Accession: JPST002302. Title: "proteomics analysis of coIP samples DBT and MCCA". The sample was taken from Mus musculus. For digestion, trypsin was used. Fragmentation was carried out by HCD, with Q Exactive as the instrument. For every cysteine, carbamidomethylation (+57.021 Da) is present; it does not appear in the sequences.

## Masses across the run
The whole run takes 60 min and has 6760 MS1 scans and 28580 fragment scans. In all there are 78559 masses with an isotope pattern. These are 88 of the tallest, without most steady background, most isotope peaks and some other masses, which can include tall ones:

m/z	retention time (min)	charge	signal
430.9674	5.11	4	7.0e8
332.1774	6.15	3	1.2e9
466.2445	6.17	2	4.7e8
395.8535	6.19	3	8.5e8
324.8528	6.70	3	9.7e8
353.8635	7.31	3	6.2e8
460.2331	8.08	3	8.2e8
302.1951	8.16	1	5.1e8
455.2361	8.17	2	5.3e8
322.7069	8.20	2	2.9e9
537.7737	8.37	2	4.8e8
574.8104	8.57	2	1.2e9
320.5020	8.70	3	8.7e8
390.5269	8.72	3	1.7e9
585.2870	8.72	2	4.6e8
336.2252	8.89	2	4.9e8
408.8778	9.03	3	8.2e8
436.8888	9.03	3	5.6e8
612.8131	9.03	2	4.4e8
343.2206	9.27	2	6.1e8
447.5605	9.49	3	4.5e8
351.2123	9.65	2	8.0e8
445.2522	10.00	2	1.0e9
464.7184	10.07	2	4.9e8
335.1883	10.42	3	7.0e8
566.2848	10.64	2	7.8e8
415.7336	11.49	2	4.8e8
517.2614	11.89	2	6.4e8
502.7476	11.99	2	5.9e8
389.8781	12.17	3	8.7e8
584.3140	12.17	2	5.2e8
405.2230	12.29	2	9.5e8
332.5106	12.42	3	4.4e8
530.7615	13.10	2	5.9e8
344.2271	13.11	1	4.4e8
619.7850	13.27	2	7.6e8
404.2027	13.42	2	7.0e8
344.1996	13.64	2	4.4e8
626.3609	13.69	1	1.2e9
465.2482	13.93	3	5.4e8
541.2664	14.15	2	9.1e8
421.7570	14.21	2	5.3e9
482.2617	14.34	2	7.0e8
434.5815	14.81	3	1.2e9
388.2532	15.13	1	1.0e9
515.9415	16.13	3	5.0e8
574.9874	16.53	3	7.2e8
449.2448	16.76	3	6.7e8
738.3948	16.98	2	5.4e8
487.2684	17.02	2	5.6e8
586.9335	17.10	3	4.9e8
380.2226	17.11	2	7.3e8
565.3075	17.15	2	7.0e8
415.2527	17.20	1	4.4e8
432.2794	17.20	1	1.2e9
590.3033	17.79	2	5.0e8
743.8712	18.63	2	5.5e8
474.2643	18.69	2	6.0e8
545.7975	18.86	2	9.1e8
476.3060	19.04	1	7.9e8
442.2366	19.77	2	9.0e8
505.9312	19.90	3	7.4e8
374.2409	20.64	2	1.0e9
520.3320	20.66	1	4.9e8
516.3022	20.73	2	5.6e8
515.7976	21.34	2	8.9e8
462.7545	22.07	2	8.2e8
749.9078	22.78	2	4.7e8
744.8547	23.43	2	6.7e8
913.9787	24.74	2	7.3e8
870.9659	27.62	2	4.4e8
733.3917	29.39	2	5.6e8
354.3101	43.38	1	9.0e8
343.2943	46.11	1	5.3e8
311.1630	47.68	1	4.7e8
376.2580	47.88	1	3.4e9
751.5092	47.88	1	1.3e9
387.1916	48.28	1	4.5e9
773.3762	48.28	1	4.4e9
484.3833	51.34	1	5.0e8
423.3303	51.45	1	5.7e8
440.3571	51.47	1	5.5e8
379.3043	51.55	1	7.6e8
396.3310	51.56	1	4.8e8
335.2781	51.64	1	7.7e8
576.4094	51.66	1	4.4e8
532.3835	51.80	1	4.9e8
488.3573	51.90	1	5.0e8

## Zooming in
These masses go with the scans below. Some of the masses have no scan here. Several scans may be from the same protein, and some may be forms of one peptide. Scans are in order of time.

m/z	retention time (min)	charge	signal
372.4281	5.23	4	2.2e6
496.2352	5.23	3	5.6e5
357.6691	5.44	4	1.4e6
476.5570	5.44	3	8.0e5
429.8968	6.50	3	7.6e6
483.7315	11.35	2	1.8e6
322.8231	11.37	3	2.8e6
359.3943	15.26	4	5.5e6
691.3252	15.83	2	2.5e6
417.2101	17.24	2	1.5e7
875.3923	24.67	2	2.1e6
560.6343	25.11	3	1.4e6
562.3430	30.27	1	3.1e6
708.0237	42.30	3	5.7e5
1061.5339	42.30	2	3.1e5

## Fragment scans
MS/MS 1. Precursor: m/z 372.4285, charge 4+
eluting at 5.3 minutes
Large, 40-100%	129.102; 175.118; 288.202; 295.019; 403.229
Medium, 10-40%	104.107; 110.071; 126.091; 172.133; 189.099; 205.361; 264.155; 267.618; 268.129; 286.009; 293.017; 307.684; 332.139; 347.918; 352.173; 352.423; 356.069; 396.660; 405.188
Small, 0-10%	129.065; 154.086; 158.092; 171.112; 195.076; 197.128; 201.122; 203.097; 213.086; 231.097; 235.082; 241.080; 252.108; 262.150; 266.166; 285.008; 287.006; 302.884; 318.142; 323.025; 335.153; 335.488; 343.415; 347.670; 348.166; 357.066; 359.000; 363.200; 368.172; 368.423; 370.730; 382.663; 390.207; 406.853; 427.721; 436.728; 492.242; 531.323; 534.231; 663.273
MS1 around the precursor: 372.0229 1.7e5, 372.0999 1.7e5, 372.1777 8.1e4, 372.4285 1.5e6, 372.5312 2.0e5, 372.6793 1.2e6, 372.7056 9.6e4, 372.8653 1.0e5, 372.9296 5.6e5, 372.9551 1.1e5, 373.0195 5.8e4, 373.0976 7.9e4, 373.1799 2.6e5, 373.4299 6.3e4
Ion assignments: 175.118 (y1), 288.202 (y2), 403.229 (y3), 531.323 (y4), 266.166 (y4 2+), 171.112 (b1), 158.092 (y1-NH3), 268.129 (b2-NH3), 405.188 (b3-NH3), 203.097 (b3-NH3 2+), 534.231 (b4-NH3), 267.618 (b4-NH3 2+), 663.273 (b5-NH3), 332.139 (b5-NH3 2+), 396.660 (b6-NH3 2+), 368.172 (precursor-NH3 4+), 110.071 (immonium H), 368.423 (precursor-NH3 4+ isotope)
Possible peptides: {"[Acetyl]-KNHEEEM[Oxidation]KDLR": "85%"}

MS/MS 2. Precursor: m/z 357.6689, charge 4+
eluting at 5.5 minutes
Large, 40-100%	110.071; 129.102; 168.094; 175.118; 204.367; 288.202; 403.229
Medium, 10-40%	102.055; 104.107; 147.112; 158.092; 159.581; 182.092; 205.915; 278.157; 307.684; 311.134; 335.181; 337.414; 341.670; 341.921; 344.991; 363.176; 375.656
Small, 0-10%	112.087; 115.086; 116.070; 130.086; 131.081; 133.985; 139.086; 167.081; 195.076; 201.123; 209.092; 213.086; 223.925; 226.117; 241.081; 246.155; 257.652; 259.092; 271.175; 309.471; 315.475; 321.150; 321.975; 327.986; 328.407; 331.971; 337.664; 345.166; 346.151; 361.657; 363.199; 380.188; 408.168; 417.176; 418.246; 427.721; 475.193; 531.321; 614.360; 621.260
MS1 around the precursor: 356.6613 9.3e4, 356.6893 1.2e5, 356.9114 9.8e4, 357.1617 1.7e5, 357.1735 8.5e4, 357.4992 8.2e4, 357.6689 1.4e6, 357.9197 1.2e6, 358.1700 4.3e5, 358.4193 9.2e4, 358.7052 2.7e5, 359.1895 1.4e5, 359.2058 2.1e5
Relative to scan 1, the neutral mass is about 59.04 Da lighter. Recurring here: that scan's y1, y2, y3 and y4.
Ion assignments: 175.118 (y1), 288.202 (y2), 403.229 (y3), 531.321 (y4), 226.117 (b2), 363.176 (b3), 182.092 (b3 2+), 621.260 (b5), 311.134 (b5 2+), 375.656 (b6 2+), 158.092 (y1-NH3), 271.175 (y2-NH3), 257.652 (y4-NH3 2+), 614.360 (y5-CH4SO), 209.092 (b2-NH3), 345.166 (b3-H2O), 346.151 (b3-NH3), 475.193 (b4-NH3), 335.181 (a3), 341.670 (precursor-CH4SO 4+), 241.081 (int(EE-H2O)), 259.092 (int(EE)), 102.055 (immonium E), 110.071 (immonium H), 112.087 (immonium R-NH3), 341.921 (precursor-CH4SO 4+ isotope)
Possible peptides: {"KN[Ammonia-loss]HEEEM[Oxidation]KDLR": "75%"}

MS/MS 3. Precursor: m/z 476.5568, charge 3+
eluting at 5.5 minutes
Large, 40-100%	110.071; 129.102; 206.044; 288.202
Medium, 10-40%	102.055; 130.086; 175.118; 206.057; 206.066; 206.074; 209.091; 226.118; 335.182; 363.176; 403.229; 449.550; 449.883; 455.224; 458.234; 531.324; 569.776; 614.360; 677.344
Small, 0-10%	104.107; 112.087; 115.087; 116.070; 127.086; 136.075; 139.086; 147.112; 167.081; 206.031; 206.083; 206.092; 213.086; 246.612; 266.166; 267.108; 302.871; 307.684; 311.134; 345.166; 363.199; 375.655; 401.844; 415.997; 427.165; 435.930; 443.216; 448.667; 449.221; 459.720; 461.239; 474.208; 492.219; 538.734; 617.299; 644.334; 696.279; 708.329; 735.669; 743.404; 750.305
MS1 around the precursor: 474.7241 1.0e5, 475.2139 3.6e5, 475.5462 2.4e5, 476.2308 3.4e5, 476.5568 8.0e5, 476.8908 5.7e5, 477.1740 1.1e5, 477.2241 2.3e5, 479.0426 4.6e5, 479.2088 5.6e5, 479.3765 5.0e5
Compared with scan 1, the neutral mass is about 59.04 Da lighter. The peaks in common include scan 1's y1, y2, y3, y4 and y4 2+.
Ion assignments: 175.118 (y1), 288.202 (y2), 403.229 (y3), 531.324 (y4), 266.166 (y4 2+), 226.118 (b2), 363.176 (b3), 492.219 (b4), 246.612 (b4 2+), 311.134 (b5 2+), 750.305 (b6), 375.655 (b6 2+), 614.360 (y5-CH4SO), 743.404 (y6-CH4SO), 459.720 (y7-H2O 2+), 209.091 (b2-NH3), 345.166 (b3-H2O), 474.208 (b4-H2O), 335.182 (a3), 455.224 (precursor-CH4SO 3+), 102.055 (immonium E), 110.071 (immonium H), 112.087 (immonium R-NH3)
Possible peptides: {"KN[Ammonia-loss]HEEEM[Oxidation]KDLR": "75%"}

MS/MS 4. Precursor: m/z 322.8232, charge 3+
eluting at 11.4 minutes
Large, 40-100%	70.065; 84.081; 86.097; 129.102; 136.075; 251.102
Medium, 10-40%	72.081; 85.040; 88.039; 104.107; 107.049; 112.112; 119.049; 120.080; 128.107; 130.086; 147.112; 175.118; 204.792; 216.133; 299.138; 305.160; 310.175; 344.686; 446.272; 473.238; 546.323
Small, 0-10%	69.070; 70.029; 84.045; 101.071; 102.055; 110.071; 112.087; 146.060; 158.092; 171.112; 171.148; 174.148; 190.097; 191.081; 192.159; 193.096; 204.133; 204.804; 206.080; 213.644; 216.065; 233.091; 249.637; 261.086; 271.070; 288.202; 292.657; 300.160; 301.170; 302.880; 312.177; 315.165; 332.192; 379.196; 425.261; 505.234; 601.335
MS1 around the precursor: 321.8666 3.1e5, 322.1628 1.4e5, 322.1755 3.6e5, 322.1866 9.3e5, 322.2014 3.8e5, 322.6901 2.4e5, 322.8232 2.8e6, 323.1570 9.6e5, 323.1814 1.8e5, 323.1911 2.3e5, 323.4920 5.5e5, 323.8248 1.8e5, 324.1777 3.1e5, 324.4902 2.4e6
Ion assignments: 147.112 (y1), 310.175 (y2), 473.238 (y3), 601.335 (y4), 301.170 (y4 2+), 344.686 (y5 2+), 129.102 (y1-H2O), 130.086 (y1-NH3), 292.657 (y4-NH3 2+), 261.086 (b2-H2O), 88.039 (a1), 251.102 (a2), 379.196 (int(YSK)), 84.081 (immonium K-NH3), 136.075 (immonium Y)
Possible peptides: {"DYSKYYK": "99%"}

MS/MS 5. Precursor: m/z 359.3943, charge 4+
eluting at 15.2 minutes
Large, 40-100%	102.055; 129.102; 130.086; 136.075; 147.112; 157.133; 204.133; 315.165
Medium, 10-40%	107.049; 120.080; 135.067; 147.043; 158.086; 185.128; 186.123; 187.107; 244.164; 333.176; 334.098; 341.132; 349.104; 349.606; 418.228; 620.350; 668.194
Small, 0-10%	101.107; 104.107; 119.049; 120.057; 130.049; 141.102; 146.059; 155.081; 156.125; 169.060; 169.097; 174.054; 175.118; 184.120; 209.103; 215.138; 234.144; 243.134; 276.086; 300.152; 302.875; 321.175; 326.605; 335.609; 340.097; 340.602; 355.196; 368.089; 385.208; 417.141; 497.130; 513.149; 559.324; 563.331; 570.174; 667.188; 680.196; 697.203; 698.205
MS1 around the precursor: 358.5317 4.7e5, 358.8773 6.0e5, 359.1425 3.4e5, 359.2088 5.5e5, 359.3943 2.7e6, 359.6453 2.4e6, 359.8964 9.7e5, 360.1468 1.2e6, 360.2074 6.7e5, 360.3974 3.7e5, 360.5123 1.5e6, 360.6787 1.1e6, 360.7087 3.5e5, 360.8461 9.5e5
Ion assignments: 147.112 (y1), 204.133 (y2), 333.176 (y3), 185.128 (b2), 697.203 (b6), 129.102 (y1-H2O), 130.086 (y1-NH3), 186.123 (y2-H2O), 187.107 (y2-NH3), 315.165 (y3-H2O), 158.086 (y3-H2O 2+), 157.133 (a2), 215.138 (int(LE-CO)), 243.134 (int(LE)), 300.152 (int(LEG)), 101.107 (immonium K), 102.055 (immonium E), 136.075 (immonium Y)
Possible peptides: {"ALEESNYELEGK + an iron(III) ion in place of three protons (+52.911 Da) (site open)": "40%"}

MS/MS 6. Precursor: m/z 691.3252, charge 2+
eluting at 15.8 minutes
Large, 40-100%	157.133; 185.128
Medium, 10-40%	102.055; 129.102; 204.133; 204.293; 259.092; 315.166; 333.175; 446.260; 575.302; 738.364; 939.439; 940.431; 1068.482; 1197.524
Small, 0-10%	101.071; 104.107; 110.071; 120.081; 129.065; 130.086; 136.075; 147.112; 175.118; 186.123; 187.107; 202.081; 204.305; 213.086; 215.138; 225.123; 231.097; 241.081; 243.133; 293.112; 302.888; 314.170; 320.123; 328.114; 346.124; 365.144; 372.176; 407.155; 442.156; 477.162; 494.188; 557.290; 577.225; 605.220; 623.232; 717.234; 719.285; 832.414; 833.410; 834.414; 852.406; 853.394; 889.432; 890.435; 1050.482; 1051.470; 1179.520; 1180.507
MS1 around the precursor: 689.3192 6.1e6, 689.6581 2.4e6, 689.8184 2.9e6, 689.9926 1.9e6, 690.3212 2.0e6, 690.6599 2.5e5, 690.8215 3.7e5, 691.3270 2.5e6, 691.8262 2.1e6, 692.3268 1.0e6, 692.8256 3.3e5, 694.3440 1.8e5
Ion assignments: 147.112 (y1), 204.133 (y2), 333.175 (y3), 446.260 (y4), 575.302 (y5), 738.364 (y6), 852.406 (y7), 939.439 (y8), 1068.482 (y9), 1197.524 (y10), 185.128 (b2), 314.170 (b3), 129.102 (y1-H2O), 130.086 (y1-NH3), 186.123 (y2-H2O), 187.107 (y2-NH3), 315.166 (y3-H2O), 557.290 (y5-H2O), 1179.520 (y10-H2O), 157.133 (a2), 202.081 (int(SN)), 215.138 (int(LE-CO)), 225.123 (int(LE-H2O)), 231.097 (int(EE-CO)), 241.081 (int(EE-H2O)), 243.133 (int(LE)), 259.092 (int(EE)), 293.112 (int(YE)), 328.114 (int(EES-H2O)), 346.124 (int(EES)), 365.144 (int(SNY)), 372.176 (int(LEE)), 407.155 (int(NYE)), 494.188 (int(ESNY)), 102.055 (immonium E), 136.075 (immonium Y)
Possible peptides: {"ALEESNYELEGK": "99%"}

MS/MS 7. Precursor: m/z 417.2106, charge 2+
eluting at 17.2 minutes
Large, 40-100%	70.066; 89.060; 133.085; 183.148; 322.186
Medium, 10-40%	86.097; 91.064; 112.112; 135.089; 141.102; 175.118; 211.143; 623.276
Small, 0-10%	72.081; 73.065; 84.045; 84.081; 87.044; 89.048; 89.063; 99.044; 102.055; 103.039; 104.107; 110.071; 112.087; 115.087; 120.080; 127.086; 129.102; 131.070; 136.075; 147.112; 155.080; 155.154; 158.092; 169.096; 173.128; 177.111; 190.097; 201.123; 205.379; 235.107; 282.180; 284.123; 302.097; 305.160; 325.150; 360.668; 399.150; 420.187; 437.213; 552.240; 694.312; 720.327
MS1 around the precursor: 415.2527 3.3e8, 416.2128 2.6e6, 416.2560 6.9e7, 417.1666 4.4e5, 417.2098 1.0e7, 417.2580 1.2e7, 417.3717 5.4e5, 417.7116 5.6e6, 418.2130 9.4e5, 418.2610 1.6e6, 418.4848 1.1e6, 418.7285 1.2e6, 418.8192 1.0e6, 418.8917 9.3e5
Ion assignments: 175.118 (y1), 322.186 (y2), 437.213 (y3), 552.240 (y4), 623.276 (y5), 694.312 (y6), 211.143 (b2), 282.180 (b3), 158.092 (y1-NH3), 305.160 (y2-NH3), 420.187 (y3-NH3), 112.112 (a1), 183.148 (a2), 302.097 (int(ADD)), 86.097 (immonium L/I), 112.087 (immonium R-NH3), 120.080 (immonium F)
Possible peptides: {"[Delta:H(2)C(2)]-LAADDFR": "90%"}

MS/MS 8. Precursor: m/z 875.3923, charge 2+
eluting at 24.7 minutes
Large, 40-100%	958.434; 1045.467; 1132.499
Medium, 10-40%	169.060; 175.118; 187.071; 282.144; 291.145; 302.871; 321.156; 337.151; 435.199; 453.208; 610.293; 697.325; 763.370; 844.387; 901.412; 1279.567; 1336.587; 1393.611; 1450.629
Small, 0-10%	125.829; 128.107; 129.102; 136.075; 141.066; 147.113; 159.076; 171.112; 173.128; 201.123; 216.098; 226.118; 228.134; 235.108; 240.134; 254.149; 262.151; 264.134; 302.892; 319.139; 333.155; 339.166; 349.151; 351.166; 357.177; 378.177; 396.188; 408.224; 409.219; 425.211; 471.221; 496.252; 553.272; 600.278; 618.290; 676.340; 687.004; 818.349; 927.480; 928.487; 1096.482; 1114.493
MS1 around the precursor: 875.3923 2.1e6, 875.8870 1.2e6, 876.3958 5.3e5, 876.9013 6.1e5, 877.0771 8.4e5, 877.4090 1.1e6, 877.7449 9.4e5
Ion assignments: 175.118 (y1), 262.151 (y2), 409.219 (y3), 496.252 (y4), 553.272 (y5), 610.293 (y6), 697.325 (y7), 844.387 (y8), 901.412 (y9), 958.434 (y10), 1045.467 (y11), 1132.499 (y12), 1279.567 (y13), 1336.587 (y14), 1393.611 (y15), 1450.629 (y16), 187.071 (b2), 357.177 (b4), 471.221 (b6), 618.290 (b7), 1114.493 (y12-H2O), 169.060 (b2-H2O), 282.144 (b3-H2O), 339.166 (b4-H2O), 396.188 (b5-H2O), 453.208 (b6-H2O), 600.278 (b7-H2O), 159.076 (a2), 171.112 (int(LG)), 173.128 (int(SL-CO)), 201.123 (int(SL)), 228.134 (int(LGG)), 235.108 (int(FS)), 319.139 (int(GGGF)), 349.151 (int(GGFS))
Possible peptides: {"[Acetyl]-GSLGGGFSSGGFSGGSFSR": "25%"}

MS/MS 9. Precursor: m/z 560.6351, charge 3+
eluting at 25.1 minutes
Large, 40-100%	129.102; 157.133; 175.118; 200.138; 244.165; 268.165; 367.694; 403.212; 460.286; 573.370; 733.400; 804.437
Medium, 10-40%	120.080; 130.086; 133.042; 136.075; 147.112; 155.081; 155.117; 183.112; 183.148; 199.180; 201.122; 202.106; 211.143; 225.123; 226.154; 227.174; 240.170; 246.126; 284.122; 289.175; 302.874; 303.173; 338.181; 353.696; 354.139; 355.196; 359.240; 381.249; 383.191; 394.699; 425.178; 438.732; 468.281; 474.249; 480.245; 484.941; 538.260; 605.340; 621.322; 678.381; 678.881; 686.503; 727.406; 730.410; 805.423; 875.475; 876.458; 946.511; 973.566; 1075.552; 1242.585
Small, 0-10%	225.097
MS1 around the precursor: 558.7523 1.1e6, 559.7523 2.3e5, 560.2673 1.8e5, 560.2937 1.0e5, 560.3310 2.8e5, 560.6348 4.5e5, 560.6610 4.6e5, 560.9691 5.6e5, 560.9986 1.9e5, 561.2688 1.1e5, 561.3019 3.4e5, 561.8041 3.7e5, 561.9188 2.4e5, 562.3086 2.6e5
Ion assignments: 175.118 (y1), 359.240 (y3), 460.286 (y4), 573.370 (y5), 733.400 (y6), 804.437 (y7), 875.475 (y8), 946.511 (y9), 1075.552 (y10), 268.165 (b2), 381.249 (b3), 468.281 (b4), 605.340 (b5), 303.173 (b5 2+), 367.694 (b6 2+), 805.423 (b7), 403.212 (b7 2+), 876.458 (b8), 438.732 (b8 2+), 474.249 (b9 2+), 394.699 (b7-NH3 2+), 240.170 (a2), 183.112 (int(IS-H2O)), 201.122 (int(IS)), 225.097 (int(SH)), 338.181 (int(ISH)), 354.139 (int(SHE)), 425.178 (int(SHEA)), 133.042 (immonium C(cam))
Possible peptides: {"[Delta:H(2)C(2)]-LQISHEAAACITALR": "90%"}

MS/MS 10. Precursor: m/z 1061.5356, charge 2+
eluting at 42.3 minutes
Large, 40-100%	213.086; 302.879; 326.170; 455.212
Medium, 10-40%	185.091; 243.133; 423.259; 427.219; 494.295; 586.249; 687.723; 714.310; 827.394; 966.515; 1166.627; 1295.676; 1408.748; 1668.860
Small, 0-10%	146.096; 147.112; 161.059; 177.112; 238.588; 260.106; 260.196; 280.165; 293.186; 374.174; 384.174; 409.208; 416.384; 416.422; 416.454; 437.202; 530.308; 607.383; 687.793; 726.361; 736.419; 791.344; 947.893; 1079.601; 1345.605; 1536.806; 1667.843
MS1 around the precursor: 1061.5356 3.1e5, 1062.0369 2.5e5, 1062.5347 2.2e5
Ion assignments: 147.112 (y1), 260.196 (y2), 423.259 (y3), 494.295 (y4), 607.383 (y5), 736.419 (y6), 966.515 (y8), 1079.601 (y9), 1166.627 (y10), 1295.676 (y11), 1408.748 (y12), 1536.806 (y13), 1667.843 (y14), 213.086 (b2), 326.170 (b3), 455.212 (b4), 586.249 (b5), 714.310 (b6), 827.394 (b7), 437.202 (b4-H2O), 185.091 (a2), 427.219 (a4), 243.133 (int(LE)), 260.106 (int(MQ)), 374.174 (int(LEM)), 1668.860 (y14 isotope)
Possible peptides: {"[Delta:H(2)C(2)]-ADLEMQIESLTEELAYLK": "90%"}

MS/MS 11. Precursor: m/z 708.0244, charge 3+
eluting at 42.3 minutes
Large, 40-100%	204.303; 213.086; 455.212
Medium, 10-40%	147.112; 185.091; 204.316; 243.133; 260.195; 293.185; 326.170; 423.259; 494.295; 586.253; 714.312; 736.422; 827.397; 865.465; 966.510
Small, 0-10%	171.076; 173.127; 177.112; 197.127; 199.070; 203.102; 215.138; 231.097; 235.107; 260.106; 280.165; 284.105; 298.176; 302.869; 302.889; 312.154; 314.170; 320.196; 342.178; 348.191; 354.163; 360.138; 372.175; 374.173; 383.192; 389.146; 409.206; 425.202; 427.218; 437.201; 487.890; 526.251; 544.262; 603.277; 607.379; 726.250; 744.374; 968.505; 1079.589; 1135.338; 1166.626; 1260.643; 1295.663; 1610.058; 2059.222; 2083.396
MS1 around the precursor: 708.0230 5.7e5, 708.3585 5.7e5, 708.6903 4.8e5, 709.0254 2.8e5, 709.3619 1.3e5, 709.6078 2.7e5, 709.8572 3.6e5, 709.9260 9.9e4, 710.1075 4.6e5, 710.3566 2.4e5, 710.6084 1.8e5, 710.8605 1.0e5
The same neutral mass as scan 10, in a different charge state and at about the same time. Shared peaks include scan 10's y3, y4, y5, y6, y8, y9, y10 and y11.
Ion assignments: 147.112 (y1), 260.195 (y2), 423.259 (y3), 494.295 (y4), 607.379 (y5), 736.422 (y6), 865.465 (y7), 966.510 (y8), 1079.589 (y9), 1166.626 (y10), 1295.663 (y11), 213.086 (b2), 326.170 (b3), 455.212 (b4), 586.253 (b5), 714.312 (b6), 827.397 (b7), 437.201 (b4-H2O), 185.091 (a2), 298.176 (a3), 427.218 (a4), 197.127 (int(LT-H2O)), 203.102 (int(TE-CO)), 215.138 (int(LT)), 231.097 (int(TE)), 235.107 (int(AY)), 243.133 (int(LE)), 260.106 (int(MQ)), 314.170 (int(ELA)), 348.191 (int(LAY)), 354.163 (int(EEL-H2O)), 360.138 (int(TEE)), 372.175 (int(EEL)), 374.173 (int(LEM)), 389.146 (int(EMQ))
Possible peptides: {"[Delta:H(2)C(2)]-ADLEMQIESLTEELAYLK": "90%"}

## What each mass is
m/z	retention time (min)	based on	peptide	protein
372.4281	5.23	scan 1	[Acetyl]-KNHEEEM[Oxidation]KDLR	KRT10 of Homo sapiens (or a close relative), a contaminant
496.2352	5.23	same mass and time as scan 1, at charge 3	[Acetyl]-KNHEEEM[Oxidation]KDLR	KRT10 of Homo sapiens (or a close relative), a contaminant
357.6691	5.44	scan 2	KN[Ammonia-loss]HEEEM[Oxidation]KDLR (uncertain)	KRT10 of Homo sapiens (or a close relative), a contaminant, if the peptide is right
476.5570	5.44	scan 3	KN[Ammonia-loss]HEEEM[Oxidation]KDLR (uncertain)	KRT10 of Homo sapiens (or a close relative), a contaminant, if the peptide is right
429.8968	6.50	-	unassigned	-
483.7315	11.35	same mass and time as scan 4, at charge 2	DYSKYYK	KRT10 of Homo sapiens (or a close relative), a contaminant
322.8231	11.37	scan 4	DYSKYYK	KRT10 of Homo sapiens (or a close relative), a contaminant
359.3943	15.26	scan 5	ALEESNYELEGK with an iron(III) ion in place of three protons (+52.911 Da) (unlocalised) (only a guess)	KRT10 of Homo sapiens (or a close relative), a contaminant, if the peptide is right
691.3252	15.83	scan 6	ALEESNYELEGK	KRT10 of Homo sapiens (or a close relative), a contaminant
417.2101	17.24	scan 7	[Delta:H(2)C(2)]-LAADDFR	KRT10 of Homo sapiens (or a close relative), a contaminant
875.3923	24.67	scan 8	[Acetyl]-GSLGGGFSSGGFSGGSFSR (only a guess)	KRT10 of Homo sapiens (or a close relative), a contaminant, if the peptide is right
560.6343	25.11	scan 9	[Delta:H(2)C(2)]-LQISHEAAACITALR	a variant or close relative of Dhx9
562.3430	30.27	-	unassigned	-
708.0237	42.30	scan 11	[Delta:H(2)C(2)]-ADLEMQIESLTEELAYLK	KRT10 of Homo sapiens (or a close relative), a contaminant
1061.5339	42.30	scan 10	[Delta:H(2)C(2)]-ADLEMQIESLTEELAYLK	KRT10 of Homo sapiens (or a close relative), a contaminant

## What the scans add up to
- Scans 1, 4, 6, 7, 10 and 11: 5 peptides of Keratin, type I cytoskeletal 10 (KRT10, P13645, Homo sapiens), a common contaminant. These scans cover residues 166-177, 195-201, 229-235 and 267-295 of its 584 residues. 1 of the peptides could also come from a close relative. Scans 2, 3, 5 and 8 may belong here too.